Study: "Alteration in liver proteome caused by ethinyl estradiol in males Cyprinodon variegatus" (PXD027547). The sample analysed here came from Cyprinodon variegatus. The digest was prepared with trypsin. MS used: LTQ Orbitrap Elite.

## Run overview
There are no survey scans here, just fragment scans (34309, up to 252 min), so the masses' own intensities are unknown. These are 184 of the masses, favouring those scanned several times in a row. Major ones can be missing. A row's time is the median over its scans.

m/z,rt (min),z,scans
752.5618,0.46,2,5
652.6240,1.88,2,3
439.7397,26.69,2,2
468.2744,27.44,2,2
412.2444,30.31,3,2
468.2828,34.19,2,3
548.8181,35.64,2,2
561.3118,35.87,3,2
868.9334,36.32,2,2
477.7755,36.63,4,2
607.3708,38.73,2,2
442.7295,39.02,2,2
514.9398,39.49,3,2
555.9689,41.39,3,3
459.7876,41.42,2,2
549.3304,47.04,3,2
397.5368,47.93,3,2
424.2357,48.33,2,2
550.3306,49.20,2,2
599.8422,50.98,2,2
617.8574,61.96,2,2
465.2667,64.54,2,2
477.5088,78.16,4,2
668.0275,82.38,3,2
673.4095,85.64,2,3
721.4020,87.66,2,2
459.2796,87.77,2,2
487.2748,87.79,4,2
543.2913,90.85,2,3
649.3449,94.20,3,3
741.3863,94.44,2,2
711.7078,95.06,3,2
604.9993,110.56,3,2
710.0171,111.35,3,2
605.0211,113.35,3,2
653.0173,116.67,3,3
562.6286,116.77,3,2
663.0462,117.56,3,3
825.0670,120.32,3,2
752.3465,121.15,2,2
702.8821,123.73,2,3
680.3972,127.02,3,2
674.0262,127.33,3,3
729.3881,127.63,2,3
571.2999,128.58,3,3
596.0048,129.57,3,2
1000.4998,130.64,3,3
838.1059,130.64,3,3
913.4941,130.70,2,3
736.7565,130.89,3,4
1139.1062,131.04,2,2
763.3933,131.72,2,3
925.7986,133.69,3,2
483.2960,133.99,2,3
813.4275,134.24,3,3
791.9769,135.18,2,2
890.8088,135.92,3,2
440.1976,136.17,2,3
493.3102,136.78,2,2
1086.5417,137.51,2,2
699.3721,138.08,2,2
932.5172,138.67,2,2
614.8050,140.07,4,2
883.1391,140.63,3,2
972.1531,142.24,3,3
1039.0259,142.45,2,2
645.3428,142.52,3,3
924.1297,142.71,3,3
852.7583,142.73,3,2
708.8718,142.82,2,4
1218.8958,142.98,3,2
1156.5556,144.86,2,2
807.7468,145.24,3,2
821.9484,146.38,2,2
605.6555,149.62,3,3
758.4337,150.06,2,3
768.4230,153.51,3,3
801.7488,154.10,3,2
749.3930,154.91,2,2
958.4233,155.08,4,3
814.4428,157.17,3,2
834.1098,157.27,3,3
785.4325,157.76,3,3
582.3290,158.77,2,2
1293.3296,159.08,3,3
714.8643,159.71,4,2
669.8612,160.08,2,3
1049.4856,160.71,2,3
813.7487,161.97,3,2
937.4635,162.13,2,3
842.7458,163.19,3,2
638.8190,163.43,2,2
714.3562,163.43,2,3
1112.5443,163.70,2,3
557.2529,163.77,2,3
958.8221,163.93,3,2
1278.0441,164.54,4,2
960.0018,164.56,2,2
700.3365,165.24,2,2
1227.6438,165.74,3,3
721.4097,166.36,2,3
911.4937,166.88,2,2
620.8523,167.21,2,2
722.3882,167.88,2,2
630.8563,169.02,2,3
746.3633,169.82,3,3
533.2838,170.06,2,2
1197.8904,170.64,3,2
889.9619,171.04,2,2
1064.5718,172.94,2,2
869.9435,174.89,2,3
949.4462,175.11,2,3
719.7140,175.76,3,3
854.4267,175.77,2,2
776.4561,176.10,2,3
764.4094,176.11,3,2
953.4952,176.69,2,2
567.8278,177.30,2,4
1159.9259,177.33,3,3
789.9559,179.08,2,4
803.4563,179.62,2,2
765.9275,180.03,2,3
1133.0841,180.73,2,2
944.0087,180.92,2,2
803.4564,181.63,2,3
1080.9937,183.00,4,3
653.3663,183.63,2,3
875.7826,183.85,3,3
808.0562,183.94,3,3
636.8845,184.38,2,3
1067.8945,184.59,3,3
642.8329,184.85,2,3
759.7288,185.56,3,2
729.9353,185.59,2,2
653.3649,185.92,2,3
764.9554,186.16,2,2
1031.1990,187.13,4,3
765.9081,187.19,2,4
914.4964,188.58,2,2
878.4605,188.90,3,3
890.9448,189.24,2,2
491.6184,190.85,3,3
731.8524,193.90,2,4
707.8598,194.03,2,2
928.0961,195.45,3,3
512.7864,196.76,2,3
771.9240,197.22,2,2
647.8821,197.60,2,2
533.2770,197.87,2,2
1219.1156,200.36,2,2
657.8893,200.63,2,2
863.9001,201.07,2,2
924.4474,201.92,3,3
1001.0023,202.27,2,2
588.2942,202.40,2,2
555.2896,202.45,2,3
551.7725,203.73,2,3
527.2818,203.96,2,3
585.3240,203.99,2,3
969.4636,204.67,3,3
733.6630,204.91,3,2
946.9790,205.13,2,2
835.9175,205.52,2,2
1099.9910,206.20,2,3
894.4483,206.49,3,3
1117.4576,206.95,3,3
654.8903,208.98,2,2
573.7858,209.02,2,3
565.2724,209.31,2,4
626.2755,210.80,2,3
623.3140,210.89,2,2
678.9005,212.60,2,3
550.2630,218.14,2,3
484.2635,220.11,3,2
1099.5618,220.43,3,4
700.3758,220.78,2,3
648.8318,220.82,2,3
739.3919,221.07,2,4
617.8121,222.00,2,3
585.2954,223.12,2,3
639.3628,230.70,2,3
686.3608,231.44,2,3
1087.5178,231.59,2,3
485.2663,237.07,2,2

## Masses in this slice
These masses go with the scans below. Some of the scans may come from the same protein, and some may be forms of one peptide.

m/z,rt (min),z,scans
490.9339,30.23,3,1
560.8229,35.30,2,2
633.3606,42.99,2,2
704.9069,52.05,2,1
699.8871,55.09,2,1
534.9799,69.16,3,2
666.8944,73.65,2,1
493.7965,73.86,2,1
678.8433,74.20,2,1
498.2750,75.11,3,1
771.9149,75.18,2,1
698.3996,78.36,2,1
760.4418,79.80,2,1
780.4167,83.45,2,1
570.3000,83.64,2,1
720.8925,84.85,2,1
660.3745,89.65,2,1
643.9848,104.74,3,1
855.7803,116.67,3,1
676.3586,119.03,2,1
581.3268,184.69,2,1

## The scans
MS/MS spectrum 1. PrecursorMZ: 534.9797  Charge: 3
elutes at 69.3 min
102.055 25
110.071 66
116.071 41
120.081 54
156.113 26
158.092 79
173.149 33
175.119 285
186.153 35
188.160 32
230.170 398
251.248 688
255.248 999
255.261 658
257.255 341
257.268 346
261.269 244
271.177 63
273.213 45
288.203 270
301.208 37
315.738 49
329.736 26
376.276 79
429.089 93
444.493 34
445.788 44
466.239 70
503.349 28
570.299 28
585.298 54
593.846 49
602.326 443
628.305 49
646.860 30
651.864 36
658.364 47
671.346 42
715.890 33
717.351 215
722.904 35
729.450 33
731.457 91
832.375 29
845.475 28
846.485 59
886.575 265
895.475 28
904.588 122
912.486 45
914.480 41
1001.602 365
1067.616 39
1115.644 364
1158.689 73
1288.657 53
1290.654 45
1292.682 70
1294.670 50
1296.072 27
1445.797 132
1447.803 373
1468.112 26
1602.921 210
Likeliest peptide: [TMT6plex]-AK[TMT6plex]LDN[Deamidated]NAELR, probability 99%
Peak assignments:
mz,ion
102.055,imm E
158.092,y(1)-NH3
175.119,y(1)
230.170,tag ion
271.177,y(2)-NH3
273.213,a(1)
288.203,y(2)
301.208,b(1)
329.736,b(2)++
585.298,y(5)-NH3
593.846,b(7)++
602.326,y(5)
651.864,y(9)++
658.364,b(8)++
717.351,y(6)
832.375,y(7)
886.575,b(4)
1001.602,b(5)
1115.644,b(6)
1602.921,precursor

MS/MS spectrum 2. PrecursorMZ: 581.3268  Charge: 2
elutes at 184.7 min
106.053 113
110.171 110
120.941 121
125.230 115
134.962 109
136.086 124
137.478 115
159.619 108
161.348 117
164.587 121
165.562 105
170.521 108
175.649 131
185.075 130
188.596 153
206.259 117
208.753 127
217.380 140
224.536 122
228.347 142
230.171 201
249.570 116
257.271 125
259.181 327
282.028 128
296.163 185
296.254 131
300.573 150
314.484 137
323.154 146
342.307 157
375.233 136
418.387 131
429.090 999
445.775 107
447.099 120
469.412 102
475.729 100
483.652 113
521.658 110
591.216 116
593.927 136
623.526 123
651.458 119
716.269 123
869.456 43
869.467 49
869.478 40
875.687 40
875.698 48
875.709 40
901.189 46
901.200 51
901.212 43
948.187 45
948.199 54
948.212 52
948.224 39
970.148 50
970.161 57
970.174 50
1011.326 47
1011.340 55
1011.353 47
Likeliest peptide: no peptide assigned

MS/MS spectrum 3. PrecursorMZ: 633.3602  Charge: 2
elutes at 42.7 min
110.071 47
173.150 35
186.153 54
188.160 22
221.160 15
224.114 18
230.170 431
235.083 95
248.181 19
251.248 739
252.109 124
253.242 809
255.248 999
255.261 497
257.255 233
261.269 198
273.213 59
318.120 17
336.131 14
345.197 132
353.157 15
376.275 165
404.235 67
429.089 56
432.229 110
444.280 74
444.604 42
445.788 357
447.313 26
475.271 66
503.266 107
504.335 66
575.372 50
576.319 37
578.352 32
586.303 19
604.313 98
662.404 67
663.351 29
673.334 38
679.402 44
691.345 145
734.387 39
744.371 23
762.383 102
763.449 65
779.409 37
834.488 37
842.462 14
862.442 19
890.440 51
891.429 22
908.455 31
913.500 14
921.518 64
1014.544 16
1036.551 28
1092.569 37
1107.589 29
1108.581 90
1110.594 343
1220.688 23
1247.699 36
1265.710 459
Likeliest peptide: [TMT6plex]-DSATSAQK[TMT6plex], probability 99%
Peak assignments:
mz,ion
230.170,tag ion
345.197,b(1)
376.275,y(1)
404.235,a(2)
432.229,b(2)
475.271,a(3)
503.266,b(3)
504.335,y(2)
575.372,y(3)
576.319,a(4)
586.303,b(4)-H2O
604.313,b(4)
662.404,y(4)
663.351,a(5)
673.334,b(5)-H2O
691.345,b(5)
734.387,a(6)
744.371,b(6)-H2O
762.383,b(6)
763.449,y(5)
834.488,y(6)
862.442,a(7)
890.440,b(7)
921.518,y(7)
1265.710,precursor

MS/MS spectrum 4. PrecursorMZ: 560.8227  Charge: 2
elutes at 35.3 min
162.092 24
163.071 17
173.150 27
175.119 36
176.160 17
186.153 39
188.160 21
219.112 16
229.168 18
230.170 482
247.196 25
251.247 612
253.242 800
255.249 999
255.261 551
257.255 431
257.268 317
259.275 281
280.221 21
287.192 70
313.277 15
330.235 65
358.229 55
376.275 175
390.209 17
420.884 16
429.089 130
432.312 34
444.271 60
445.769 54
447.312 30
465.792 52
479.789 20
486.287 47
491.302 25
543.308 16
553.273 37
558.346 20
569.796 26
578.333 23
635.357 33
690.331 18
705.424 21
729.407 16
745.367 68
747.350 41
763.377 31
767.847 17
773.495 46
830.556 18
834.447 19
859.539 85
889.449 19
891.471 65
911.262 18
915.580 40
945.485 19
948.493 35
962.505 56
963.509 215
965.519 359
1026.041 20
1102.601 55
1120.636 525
Likeliest peptide: [TMT6plex]-GAQGSDK[TMT6plex], probability 90%
Peak assignments:
mz,ion
230.170,tag ion
287.192,b(1)
330.235,a(2)
358.229,b(2)
376.275,y(1)
486.287,b(3)
491.302,y(2)
543.308,b(4)
578.333,y(3)
635.357,y(4)
745.367,b(6)
834.447,y(6)
1120.636,precursor

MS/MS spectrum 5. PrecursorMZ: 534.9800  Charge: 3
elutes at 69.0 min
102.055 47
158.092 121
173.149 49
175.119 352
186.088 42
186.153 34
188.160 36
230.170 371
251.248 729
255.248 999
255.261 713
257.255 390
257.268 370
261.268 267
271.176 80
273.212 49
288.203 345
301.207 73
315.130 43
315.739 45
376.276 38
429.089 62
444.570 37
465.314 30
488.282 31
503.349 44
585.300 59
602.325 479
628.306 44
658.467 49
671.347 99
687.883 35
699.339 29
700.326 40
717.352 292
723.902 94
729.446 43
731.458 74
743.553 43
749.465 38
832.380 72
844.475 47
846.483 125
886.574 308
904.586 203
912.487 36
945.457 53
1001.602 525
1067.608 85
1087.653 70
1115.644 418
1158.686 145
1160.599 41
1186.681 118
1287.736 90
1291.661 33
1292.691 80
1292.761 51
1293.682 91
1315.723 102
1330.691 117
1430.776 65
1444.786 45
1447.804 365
The same precursor as scan 1 and at about the same time. Shared peaks include scan 1's b(4), b(5), b(6), y(1), y(2), y(5), y(6) and y(7).
Likeliest peptide: [TMT6plex]-AK[TMT6plex]LDN[Deamidated]NAELR, probability 99%
Peak assignments:
mz,ion
102.055,imm E
158.092,y(1)-NH3
175.119,y(1)
230.170,tag ion
271.176,y(2)-NH3
273.212,a(1)
288.203,y(2)
301.207,b(1)
315.130,NAE internal
488.282,y(4)
585.300,y(5)-NH3
602.325,y(5)
658.467,b(2)
699.339,y(6)-H2O
700.326,y(6)-NH3
717.352,y(6)
743.553,a(3)
832.380,y(7)
886.574,b(4)
945.457,y(8)
1001.602,b(5)
1087.653,a(6)
1115.644,b(6)
1158.686,a(7)
1186.681,b(7)
1287.736,a(8)
1315.723,b(8)

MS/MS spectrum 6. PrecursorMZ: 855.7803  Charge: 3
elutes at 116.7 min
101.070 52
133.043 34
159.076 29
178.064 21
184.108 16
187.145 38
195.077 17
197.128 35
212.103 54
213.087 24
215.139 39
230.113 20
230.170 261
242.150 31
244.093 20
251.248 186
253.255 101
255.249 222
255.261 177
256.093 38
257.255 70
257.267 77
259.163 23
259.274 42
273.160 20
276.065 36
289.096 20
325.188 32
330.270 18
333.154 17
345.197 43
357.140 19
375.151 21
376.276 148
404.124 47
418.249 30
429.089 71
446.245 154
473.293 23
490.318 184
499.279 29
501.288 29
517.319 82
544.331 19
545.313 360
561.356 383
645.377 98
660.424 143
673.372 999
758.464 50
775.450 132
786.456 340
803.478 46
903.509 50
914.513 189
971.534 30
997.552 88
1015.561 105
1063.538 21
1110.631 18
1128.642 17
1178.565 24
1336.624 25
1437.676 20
Likeliest peptide: [TMT6plex]-DTVQIQTLTGTDC[Carbamidomethyl]QDVANK[TMT6plex], probability 99%
Peak assignments:
mz,ion
101.070,imm Q
133.043,imm C(cam)
159.076,TG internal
187.145,TL-CO internal
197.128,TL-H2O internal
212.103,QT-H2O internal
215.139,TL internal
230.113,QT internal
230.170,tag ion
242.150,QI internal
244.093,QD internal
276.065,DC[Carbamidomethyl] internal
289.096,C[Carbamidomethyl]Q internal
345.197,b(1)
375.151,TGTD internal
376.276,y(1)
404.124,DC[Carbamidomethyl]Q internal
418.249,a(2)
446.245,b(2)
473.293,y(2)-NH3
490.318,y(2)
517.319,a(3)
544.331,y(3)-NH3
545.313,b(3)
561.356,y(3)
645.377,a(4)
660.424,y(4)
673.372,b(4)
758.464,a(5)
775.450,y(5)
786.456,b(5)
903.509,y(6)
914.513,b(6)
997.552,b(7)-H2O
1015.561,b(7)
1063.538,y(7)
1110.631,b(8)-H2O
1128.642,b(8)
1178.565,y(8)
1336.624,y(10)
1437.676,y(11)

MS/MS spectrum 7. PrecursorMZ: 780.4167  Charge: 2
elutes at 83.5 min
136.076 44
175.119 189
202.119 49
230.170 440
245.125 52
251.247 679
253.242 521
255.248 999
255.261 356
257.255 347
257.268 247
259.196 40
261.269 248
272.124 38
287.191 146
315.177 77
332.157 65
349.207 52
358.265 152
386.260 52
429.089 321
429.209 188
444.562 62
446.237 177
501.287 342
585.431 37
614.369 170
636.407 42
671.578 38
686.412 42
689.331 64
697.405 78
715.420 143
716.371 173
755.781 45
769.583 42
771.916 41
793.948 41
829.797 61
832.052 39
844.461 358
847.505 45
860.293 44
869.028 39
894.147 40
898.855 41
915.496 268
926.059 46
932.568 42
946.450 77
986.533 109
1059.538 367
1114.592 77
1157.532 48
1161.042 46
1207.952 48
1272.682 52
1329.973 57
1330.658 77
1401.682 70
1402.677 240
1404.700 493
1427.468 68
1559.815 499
Likeliest peptide: [TMT6plex]-GVDLTEAAQPSSR, probability 99%
Peak assignments:
mz,ion
175.119,y(1)
230.170,tag ion
245.125,y(2)-NH3
259.196,a(1)
272.124,EAA internal
287.191,b(1)
332.157,y(3)-NH3
358.265,a(2)
386.260,b(2)
429.209,y(4)-NH3
446.237,y(4)
501.287,b(3)
614.369,b(4)
697.405,b(5)-H2O
715.420,b(5)
716.371,y(7)
844.461,b(6)
915.496,b(7)
946.450,y(9)
986.533,b(8)
1059.538,y(10)
1114.592,b(9)
1157.532,y(11)-NH3
1559.815,precursor

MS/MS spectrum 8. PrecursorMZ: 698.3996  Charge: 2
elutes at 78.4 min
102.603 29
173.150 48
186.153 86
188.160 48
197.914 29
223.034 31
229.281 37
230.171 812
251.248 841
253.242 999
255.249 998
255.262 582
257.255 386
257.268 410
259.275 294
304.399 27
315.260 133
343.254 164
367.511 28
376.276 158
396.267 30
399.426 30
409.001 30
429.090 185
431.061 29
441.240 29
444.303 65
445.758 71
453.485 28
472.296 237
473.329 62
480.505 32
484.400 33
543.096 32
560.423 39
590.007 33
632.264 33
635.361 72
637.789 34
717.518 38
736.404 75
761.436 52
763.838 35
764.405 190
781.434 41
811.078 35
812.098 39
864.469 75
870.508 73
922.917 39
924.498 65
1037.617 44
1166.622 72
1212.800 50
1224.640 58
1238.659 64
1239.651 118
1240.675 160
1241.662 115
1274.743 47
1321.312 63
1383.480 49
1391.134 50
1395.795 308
Likeliest peptide: [TMT6plex]-LEYEQQK[TMT6plex], probability 60%
Peak assignments:
mz,ion
230.171,tag ion
315.260,a(1)
343.254,b(1)
376.276,y(1)
444.303,a(2)
472.296,b(2)
635.361,b(3)
736.404,a(4)
761.436,y(4)
764.405,b(4)
924.498,y(5)
1395.795,precursor

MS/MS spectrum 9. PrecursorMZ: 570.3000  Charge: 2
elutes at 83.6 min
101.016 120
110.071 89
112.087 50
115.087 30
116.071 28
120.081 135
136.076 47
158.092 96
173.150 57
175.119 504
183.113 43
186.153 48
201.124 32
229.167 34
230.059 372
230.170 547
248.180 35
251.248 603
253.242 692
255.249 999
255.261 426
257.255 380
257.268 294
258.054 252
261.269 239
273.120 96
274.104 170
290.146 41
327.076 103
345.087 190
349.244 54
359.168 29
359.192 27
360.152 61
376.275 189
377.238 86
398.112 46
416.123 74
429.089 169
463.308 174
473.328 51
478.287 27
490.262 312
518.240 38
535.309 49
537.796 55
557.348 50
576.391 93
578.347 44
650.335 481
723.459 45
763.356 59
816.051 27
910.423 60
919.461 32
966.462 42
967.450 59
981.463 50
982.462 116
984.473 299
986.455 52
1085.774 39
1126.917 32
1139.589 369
Likeliest peptide: [TMT6plex]-FTGDLSDR, probability 99%
Peak assignments:
mz,ion
112.087,imm R-NH3
120.081,imm F
158.092,y(1)-NH3
175.119,y(1)
230.170,tag ion
273.120,y(2)-NH3
274.104,TGD internal
290.146,y(2)
349.244,a(1)
359.168,y(3)-H2O
360.152,y(3)-NH3
377.238,b(1)
478.287,b(2)
490.262,y(4)
535.309,b(3)
650.335,b(4)
763.356,y(7)
1139.589,precursor

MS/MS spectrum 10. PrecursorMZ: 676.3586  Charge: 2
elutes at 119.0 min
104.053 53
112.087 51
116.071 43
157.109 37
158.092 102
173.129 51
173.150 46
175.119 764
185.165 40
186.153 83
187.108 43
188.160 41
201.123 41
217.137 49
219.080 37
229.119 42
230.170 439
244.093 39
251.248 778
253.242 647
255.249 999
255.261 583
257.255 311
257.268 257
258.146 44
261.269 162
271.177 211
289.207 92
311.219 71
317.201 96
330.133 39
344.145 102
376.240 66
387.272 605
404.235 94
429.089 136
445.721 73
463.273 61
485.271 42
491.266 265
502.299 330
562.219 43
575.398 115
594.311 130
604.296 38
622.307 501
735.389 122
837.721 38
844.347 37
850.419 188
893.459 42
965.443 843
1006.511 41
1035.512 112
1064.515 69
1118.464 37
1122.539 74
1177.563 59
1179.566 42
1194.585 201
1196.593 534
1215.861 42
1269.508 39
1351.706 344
Likeliest peptide: [TMT6plex]-SSSMLDDVLR, probability 99%
Peak assignments:
mz,ion
104.053,imm M
112.087,imm R-NH3
157.109,y(1)-H2O
158.092,y(1)-NH3
175.119,y(1)
230.170,tag ion
271.177,y(2)-NH3
289.207,a(1)
317.201,b(1)
344.145,LDD internal
376.240,a(2)
387.272,y(3)
404.235,b(2)
463.273,a(3)
485.271,y(4)-NH3
491.266,b(3)
502.299,y(4)
594.311,a(4)
604.296,b(4)-H2O
622.307,b(4)
735.389,b(5)
850.419,b(6)
965.443,b(7)
1035.512,y(9)
1064.515,b(8)
1351.706,precursor

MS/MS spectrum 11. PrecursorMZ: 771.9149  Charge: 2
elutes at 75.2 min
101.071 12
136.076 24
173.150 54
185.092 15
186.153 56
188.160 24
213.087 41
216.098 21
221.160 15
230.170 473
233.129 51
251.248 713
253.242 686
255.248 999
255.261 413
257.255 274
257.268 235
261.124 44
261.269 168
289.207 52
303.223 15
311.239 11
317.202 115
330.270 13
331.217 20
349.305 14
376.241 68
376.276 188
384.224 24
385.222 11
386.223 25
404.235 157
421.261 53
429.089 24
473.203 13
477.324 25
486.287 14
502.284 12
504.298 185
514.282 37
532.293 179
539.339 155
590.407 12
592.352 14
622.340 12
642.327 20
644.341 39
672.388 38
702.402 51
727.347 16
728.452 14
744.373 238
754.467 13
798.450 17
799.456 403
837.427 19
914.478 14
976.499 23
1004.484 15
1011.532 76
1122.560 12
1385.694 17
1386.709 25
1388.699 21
Likeliest peptide: [TMT6plex]-SSQPDPYYK[TMT6plex], probability 99%
Peak assignments:
mz,ion
101.071,imm Q
136.076,imm Y
230.170,tag ion
289.207,a(1)
317.202,b(1)
376.241,a(2)
376.276,y(1)
386.223,b(2)-H2O
404.235,b(2)
473.203,PDPY internal
504.298,a(3)
514.282,b(3)-H2O
532.293,b(3)
539.339,y(2)
702.402,y(3)
727.347,b(5)-NH3
744.373,b(5)
799.456,y(4)
914.478,y(5)
976.499,a(7)
1004.484,b(7)
1011.532,y(6)
1122.560,y(7)-NH3

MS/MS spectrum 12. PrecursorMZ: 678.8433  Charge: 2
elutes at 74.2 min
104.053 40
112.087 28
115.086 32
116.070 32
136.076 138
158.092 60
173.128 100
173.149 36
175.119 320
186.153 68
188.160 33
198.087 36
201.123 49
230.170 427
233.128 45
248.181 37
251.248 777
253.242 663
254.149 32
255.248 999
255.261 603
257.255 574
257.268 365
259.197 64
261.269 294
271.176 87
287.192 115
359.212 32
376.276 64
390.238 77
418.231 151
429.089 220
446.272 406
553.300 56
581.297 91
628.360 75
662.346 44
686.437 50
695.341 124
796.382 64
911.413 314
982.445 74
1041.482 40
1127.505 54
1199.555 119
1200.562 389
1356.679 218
Likeliest peptide: [TMT6plex]-GMYNTDASIR, probability 99%
Peak assignments:
mz,ion
104.053,imm M
112.087,imm R-NH3
136.076,imm Y
158.092,y(1)-NH3
175.119,y(1)
230.170,tag ion
259.197,a(1)
271.176,y(2)-NH3
287.192,b(1)
390.238,a(2)
418.231,b(2)
446.272,y(4)
553.300,a(3)
581.297,b(3)
662.346,y(6)
695.341,b(4)
796.382,b(5)
911.413,b(6)
982.445,b(7)
1356.679,precursor

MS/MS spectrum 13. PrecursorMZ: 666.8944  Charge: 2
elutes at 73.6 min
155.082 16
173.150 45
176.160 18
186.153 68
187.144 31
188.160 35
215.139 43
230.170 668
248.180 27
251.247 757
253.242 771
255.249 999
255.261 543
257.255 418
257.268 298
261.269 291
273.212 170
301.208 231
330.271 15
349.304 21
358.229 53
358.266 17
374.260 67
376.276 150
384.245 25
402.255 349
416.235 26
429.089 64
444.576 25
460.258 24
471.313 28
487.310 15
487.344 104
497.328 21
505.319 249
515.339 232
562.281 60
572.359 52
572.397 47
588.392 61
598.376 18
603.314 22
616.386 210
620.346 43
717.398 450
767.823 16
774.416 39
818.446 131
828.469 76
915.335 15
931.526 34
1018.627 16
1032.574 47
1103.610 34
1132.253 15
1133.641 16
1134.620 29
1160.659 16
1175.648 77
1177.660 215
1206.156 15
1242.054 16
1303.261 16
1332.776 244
Likeliest peptide: [TMT6plex]-ATITPDEK[TMT6plex], probability 99%
Peak assignments:
mz,ion
230.170,tag ion
273.212,a(1)
301.208,b(1)
358.266,y(1)-H2O
374.260,a(2)
376.276,y(1)
384.245,b(2)-H2O
402.255,b(2)
487.310,y(2)-H2O
487.344,a(3)
497.328,b(3)-H2O
505.319,y(2)
515.339,b(3)
588.392,a(4)
598.376,b(4)-H2O
603.314,y(3)-NH3
616.386,b(4)
620.346,y(3)
717.398,y(4)
818.446,y(5)
828.469,b(6)
931.526,y(6)
1032.574,y(7)
1332.776,precursor

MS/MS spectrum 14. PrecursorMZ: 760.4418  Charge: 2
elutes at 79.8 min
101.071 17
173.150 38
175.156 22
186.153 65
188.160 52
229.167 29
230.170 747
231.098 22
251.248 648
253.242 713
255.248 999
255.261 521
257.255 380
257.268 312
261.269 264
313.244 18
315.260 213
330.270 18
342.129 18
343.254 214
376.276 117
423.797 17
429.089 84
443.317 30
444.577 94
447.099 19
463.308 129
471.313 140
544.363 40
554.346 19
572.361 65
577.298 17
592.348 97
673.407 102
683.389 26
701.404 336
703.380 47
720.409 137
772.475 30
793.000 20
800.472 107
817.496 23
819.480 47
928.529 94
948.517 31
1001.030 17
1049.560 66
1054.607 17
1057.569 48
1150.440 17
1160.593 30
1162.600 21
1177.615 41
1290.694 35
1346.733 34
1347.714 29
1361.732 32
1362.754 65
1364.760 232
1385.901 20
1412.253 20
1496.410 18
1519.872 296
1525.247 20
Likeliest peptide: [TMT6plex]-LQTEVQESK[TMT6plex], probability 99%
Peak assignments:
mz,ion
101.071,imm Q
230.170,tag ion
315.260,a(1)
343.254,b(1)
376.276,y(1)
443.317,a(2)
463.308,y(2)
471.313,b(2)
544.363,a(3)
554.346,b(3)-H2O
572.361,b(3)
592.348,y(3)
673.407,a(4)
683.389,b(4)-H2O
701.404,b(4)
703.380,y(4)-NH3
720.409,y(4)
772.475,a(5)
800.472,b(5)
819.480,y(5)
928.529,b(6)
948.517,y(6)
1049.560,y(7)
1057.569,b(7)
1160.593,y(8)-NH3
1519.872,precursor

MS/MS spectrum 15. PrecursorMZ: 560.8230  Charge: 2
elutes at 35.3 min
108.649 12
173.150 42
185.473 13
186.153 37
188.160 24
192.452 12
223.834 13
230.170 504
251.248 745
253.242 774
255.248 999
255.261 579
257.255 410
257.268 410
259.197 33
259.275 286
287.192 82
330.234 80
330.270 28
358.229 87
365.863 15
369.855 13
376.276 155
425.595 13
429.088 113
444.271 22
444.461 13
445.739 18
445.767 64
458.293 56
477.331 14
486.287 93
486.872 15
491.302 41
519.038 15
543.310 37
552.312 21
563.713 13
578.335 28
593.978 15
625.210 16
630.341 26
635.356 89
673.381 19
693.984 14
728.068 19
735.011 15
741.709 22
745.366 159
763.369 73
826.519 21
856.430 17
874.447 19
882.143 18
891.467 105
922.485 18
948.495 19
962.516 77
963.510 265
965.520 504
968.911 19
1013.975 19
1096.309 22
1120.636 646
The same precursor as scan 4 and at about the same time. Shared peaks include scan 4's b(2), b(3), b(4), b(6), y(1), y(2), y(3) and y(4).
Likeliest peptide: [TMT6plex]-GAQGSDK[TMT6plex], probability 90%
Peak assignments:
mz,ion
230.170,tag ion
259.197,a(1)
287.192,b(1)
330.234,a(2)
358.229,b(2)
376.276,y(1)
458.293,a(3)
486.287,b(3)
491.302,y(2)
543.310,b(4)
552.312,precursor-NH3++
578.335,y(3)
630.341,b(5)
635.356,y(4)
745.366,b(6)
1120.636,precursor

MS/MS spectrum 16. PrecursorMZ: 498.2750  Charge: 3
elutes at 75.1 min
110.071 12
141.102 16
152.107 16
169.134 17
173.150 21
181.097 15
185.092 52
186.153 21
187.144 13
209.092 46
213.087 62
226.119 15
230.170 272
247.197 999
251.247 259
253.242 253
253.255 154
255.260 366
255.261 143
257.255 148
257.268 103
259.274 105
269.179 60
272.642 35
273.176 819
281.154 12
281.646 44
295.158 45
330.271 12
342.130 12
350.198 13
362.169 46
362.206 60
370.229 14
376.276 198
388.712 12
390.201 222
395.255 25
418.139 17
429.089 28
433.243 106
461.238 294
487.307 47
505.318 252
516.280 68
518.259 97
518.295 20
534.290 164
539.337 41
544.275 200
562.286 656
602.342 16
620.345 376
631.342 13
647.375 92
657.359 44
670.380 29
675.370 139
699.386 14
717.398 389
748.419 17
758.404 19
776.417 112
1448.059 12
Compared with scan 13, the neutral mass is about 160.03 Da heavier. Recurring here: scan 13's y(1), y(2), y(3) and y(4). Moved by the same mass: scan 13's b(1) to 461.238 (b(2) here), b(2) to 562.286 (b(3) here), b(3) to 675.370 (b(4) here), b(4) to 776.417 (b(5) here).
Likeliest peptide: [TMT6plex]-C[Carbamidomethyl]ATITPDEK[TMT6plex], probability 99%
Peak assignments:
mz,ion
185.092,PD-CO internal
213.087,PD internal
230.170,tag ion
342.130,PDE internal
350.198,y(4)-H2O++
362.206,a(1)
376.276,y(1)
390.201,b(1)
433.243,a(2)
461.238,b(2)
487.307,y(2)-H2O
505.318,y(2)
534.290,a(3)
544.275,b(3)-H2O
562.286,b(3)
620.345,y(3)
647.375,a(4)
657.359,b(4)-H2O
675.370,b(4)
699.386,y(4)-H2O
717.398,y(4)
748.419,a(5)
758.404,b(5)-H2O
776.417,b(5)

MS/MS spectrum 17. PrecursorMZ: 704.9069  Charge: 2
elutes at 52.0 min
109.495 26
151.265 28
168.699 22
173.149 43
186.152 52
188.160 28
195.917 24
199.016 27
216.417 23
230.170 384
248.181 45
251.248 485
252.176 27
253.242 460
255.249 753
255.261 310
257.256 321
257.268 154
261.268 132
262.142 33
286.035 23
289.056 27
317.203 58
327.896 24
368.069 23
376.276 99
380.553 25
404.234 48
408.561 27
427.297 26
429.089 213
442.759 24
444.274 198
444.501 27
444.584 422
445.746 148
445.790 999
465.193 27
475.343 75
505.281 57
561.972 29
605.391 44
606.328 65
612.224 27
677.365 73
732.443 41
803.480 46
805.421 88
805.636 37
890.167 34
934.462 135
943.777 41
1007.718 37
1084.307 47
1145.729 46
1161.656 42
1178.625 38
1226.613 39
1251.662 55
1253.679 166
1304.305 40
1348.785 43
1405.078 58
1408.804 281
Likeliest peptide: [TMT6plex]-SSTTAQEVK[TMT6plex], probability 90%
Peak assignments:
mz,ion
230.170,tag ion
317.203,b(1)
376.276,y(1)
404.234,b(2)
475.343,y(2)
505.281,b(3)
606.328,b(4)
677.365,b(5)
732.443,y(4)
803.480,y(5)
805.421,b(6)
934.462,b(7)
1408.804,precursor

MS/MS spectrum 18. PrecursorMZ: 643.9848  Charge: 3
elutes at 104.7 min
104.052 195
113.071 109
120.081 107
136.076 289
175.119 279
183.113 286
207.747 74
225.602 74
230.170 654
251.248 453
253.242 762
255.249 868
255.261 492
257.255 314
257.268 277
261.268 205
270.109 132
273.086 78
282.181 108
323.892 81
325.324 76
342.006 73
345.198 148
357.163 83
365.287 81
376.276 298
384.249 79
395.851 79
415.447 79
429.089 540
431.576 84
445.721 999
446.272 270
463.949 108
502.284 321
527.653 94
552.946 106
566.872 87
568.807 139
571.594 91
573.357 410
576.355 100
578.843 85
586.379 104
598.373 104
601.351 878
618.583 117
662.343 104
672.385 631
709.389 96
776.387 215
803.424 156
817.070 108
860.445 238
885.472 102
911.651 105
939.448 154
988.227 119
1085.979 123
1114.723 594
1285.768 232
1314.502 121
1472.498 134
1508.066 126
Relative to scan 12, this peptide measures about 573.26 Da heavier. The peaks in common include scan 12's y(1), y(4) and y(6). Shifted by that mass: scan 12's b(1) to 860.445 (b(8) here).
Likeliest peptide: [TMT6plex]-GTGGVAMGMYNTDASIR, probability 99%
Peak assignments:
mz,ion
104.052,imm M
136.076,imm Y
175.119,y(1)
230.170,tag ion
446.272,y(4)
502.284,b(4)
573.357,a(5)
601.351,b(5)
662.343,y(6)
672.385,b(6)
776.387,y(7)
803.424,b(7)
860.445,b(8)
939.448,y(8)

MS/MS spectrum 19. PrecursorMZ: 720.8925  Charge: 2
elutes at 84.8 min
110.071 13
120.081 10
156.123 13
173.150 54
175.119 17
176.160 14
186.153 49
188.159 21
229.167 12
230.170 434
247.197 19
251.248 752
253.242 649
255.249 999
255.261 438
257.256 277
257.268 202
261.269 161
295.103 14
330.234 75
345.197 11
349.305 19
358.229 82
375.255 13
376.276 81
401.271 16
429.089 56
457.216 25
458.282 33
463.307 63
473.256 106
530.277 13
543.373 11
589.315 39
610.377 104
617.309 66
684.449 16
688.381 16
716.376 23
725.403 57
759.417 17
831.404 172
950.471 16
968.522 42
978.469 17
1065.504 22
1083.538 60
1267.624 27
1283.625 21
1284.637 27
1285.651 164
Likeliest peptide: [TMT6plex]-QDGSVDFSK[TMT6plex], probability 99%
Peak assignments:
mz,ion
120.081,imm F
230.170,tag ion
330.234,a(1)
358.229,b(1)
376.276,y(1)
463.307,y(2)
473.256,b(2)
530.277,b(3)
589.315,a(4)
610.377,y(3)
617.309,b(4)
688.381,a(5)
716.376,b(5)
725.403,y(4)
831.404,b(6)
950.471,a(7)
968.522,y(7)
978.469,b(7)
1065.504,b(8)

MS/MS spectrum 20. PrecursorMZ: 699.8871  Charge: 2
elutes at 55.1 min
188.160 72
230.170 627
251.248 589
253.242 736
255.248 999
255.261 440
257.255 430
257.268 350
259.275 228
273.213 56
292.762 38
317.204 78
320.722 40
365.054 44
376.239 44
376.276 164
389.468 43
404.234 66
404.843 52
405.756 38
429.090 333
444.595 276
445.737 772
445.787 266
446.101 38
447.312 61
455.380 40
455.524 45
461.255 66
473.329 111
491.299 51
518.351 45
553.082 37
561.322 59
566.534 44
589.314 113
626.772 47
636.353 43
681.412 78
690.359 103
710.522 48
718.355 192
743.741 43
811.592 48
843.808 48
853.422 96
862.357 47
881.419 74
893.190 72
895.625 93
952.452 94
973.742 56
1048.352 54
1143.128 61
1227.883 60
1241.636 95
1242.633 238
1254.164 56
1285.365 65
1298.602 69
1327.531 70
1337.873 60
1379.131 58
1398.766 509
Likeliest peptide: [TMT6plex]-SSGQEYAAK[TMT6plex], probability 90%
Peak assignments:
mz,ion
230.170,tag ion
317.204,b(1)
376.239,a(2)
376.276,y(1)
404.234,b(2)
447.312,y(2)
461.255,b(3)
518.351,y(3)
561.322,a(4)
589.314,b(4)
681.412,y(4)
690.359,a(5)
718.355,b(5)
853.422,a(6)
881.419,b(6)
952.452,b(7)
1398.766,precursor

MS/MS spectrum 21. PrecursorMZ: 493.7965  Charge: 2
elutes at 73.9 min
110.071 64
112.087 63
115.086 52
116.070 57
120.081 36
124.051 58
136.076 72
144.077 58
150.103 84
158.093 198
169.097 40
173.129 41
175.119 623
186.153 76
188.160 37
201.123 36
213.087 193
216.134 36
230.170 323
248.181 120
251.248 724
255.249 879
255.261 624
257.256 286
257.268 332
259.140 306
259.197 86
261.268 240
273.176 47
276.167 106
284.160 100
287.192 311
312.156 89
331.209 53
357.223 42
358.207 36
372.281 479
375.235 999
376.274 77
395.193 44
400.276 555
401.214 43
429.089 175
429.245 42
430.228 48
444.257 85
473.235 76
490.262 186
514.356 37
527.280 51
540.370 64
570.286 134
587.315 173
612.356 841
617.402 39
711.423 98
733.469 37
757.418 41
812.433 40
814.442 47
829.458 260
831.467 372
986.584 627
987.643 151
Likeliest peptide: [TMT6plex]-GLPN[Deamidated]VTR, probability 99%
Peak assignments:
mz,ion
112.087,imm R-NH3
158.093,y(1)-NH3
173.129,VT-CO internal
175.119,y(1)
201.123,VT internal
213.087,PN[Deamidated] internal
230.170,tag ion
259.140,y(2)-NH3
259.197,a(1)
276.167,y(2)
287.192,b(1)
312.156,PN[Deamidated]V internal
357.223,y(3)-H2O
358.207,y(3)-NH3
372.281,a(2)
375.235,y(3)
400.276,b(2)
473.235,y(4)-NH3
490.262,y(4)
570.286,y(5)-NH3
587.315,y(5)
612.356,b(4)
711.423,b(5)
986.584,precursor

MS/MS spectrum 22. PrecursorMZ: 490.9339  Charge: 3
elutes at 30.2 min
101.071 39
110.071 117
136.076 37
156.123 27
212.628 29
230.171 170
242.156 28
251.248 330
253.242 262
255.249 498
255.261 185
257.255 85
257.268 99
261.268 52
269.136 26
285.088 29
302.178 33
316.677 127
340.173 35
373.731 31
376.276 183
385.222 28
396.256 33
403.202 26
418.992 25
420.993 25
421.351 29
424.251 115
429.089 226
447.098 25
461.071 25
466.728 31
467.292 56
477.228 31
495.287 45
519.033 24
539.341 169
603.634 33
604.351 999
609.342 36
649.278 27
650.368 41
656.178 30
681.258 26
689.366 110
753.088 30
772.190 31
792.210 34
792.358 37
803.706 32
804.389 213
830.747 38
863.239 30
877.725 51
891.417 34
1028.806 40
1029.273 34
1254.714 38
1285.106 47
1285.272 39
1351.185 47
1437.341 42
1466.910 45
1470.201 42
Likeliest peptide: [TMT6plex]-H[Carbamidomethyl]AHGDQYK[TMT6plex], probability 90%
Peak assignments:
mz,ion
101.071,imm Q
110.071,imm H
136.076,imm Y
212.628,b(1)++
230.171,tag ion
316.677,b(3)++
376.276,y(1)
396.256,a(1)
424.251,b(1)
466.728,b(6)++
467.292,a(2)
495.287,b(2)
539.341,y(2)
604.351,a(3)
650.368,y(3)-NH3
689.366,b(4)
804.389,b(5)

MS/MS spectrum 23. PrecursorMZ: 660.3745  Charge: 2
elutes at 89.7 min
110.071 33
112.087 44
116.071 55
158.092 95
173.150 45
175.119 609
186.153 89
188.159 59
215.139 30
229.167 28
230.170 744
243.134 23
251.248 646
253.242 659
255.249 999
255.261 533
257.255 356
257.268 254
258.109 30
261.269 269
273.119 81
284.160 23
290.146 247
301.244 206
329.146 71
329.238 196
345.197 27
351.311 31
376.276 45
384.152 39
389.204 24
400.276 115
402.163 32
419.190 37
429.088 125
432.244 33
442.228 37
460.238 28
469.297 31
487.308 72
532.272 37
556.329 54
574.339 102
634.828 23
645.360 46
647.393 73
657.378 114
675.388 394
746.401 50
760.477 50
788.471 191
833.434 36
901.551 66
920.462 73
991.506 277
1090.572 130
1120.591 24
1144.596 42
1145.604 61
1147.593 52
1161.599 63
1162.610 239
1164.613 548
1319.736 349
Likeliest peptide: [TMT6plex]-VASSTLLEDR, probability 99%
Peak assignments:
mz,ion
112.087,imm R-NH3
158.092,y(1)-NH3
175.119,y(1)
230.170,tag ion
273.119,y(2)-NH3
290.146,y(2)
301.244,a(1)
329.238,b(1)
389.204,SSTL internal
400.276,b(2)
402.163,y(3)-NH3
419.190,y(3)
469.297,b(3)-H2O
487.308,b(3)
532.272,y(4)
556.329,b(4)-H2O
574.339,b(4)
645.360,y(5)
647.393,a(5)
657.378,b(5)-H2O
675.388,b(5)
746.401,y(6)
760.477,a(6)
788.471,b(6)
833.434,y(7)
901.551,b(7)
920.462,y(8)
991.506,y(9)
1319.736,precursor

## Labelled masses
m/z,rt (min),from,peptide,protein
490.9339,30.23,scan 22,[TMT6plex]-H[Carbamidomethyl]AHGDQYK[TMT6plex],Isocitrate dehydrogenase [NADP] (A0A3Q2C9H4)
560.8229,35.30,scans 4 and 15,[TMT6plex]-GAQGSDK[TMT6plex],G kinase anchoring protein 1 (A0A3Q2CII1)
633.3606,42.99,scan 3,[TMT6plex]-DSATSAQK[TMT6plex],Fibrinogen gamma chain (A0A3Q2FUE5)
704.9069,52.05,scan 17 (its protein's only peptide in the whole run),[TMT6plex]-SSTTAQEVK[TMT6plex],Regulator of chromosome condensation 2 (A0A3Q2DG92) (rests on one peptide)
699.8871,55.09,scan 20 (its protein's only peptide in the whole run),[TMT6plex]-SSGQEYAAK[TMT6plex],calcium/calmodulin-dependent protein kinase (A0A3Q2EHF7) (rests on one peptide)
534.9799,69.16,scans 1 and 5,[TMT6plex]-AK[TMT6plex]LDN[Deamidated]NAELR,Isocitrate dehydrogenase [NADP] (A0A3Q2C9H4)
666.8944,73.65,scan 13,[TMT6plex]-ATITPDEK[TMT6plex],Isocitrate dehydrogenase [NADP] (A0A3Q2C9H4)
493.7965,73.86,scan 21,[TMT6plex]-GLPN[Deamidated]VTR,Isocitrate dehydrogenase [NADP] (A0A3Q2C9H4)
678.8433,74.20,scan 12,[TMT6plex]-GMYNTDASIR,Isocitrate dehydrogenase [NADP] (A0A3Q2C9H4)
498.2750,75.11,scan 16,[TMT6plex]-C[Carbamidomethyl]ATITPDEK[TMT6plex],Isocitrate dehydrogenase [NADP] (A0A3Q2C9H4)
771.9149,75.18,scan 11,[TMT6plex]-SSQPDPYYK[TMT6plex],Fibrinogen gamma chain (A0A3Q2FUE5)
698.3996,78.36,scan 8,[TMT6plex]-LEYEQQK[TMT6plex] (uncertain),"G kinase anchoring protein 1 (A0A3Q2CII1), if the peptide is right"
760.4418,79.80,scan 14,[TMT6plex]-LQTEVQESK[TMT6plex],General vesicular transport factor p115 (A0A3Q2CT74)
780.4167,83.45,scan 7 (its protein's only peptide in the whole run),[TMT6plex]-GVDLTEAAQPSSR,small monomeric GTPase (A0A3Q2DC15) (rests on one peptide)
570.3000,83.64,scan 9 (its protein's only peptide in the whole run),[TMT6plex]-FTGDLSDR,Spartin (A0A3Q2GHY7) (rests on one peptide)
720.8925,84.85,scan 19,[TMT6plex]-QDGSVDFSK[TMT6plex],Fibrinogen gamma chain (A0A3Q2FUE5)
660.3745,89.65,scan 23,[TMT6plex]-VASSTLLEDR,General vesicular transport factor p115 (A0A3Q2CT74)
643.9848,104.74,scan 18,[TMT6plex]-GTGGVAMGMYNTDASIR,Isocitrate dehydrogenase [NADP] (A0A3Q2C9H4)
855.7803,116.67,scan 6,[TMT6plex]-DTVQIQTLTGTDC[Carbamidomethyl]QDVANK[TMT6plex],Fibrinogen gamma chain (A0A3Q2FUE5)
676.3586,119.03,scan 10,[TMT6plex]-SSSMLDDVLR,Fibrinogen gamma chain (A0A3Q2FUE5)
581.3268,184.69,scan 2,unknown,-

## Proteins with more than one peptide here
- Scans 1, 5, 12, 13, 16, 18, 21 and 22: 7 peptides of Isocitrate dehydrogenase [NADP] (A0A3Q2C9H4). These scans cover residues 73-81, 133-140, 173-189, 343-352 and 381-387 of its 414 residues.
- Scans 3, 6, 10, 11 and 19: 5 peptides of Fibrinogen gamma chain (A0A3Q2FUE5). These scans cover residues 88-104, 106-115, 161-179 and 218-226 of its 432 residues.
- Scans 14 and 23: 2 peptides of General vesicular transport factor p115 (A0A3Q2CT74). These scans cover residues 30-39 and 887-895 of its 947 residues.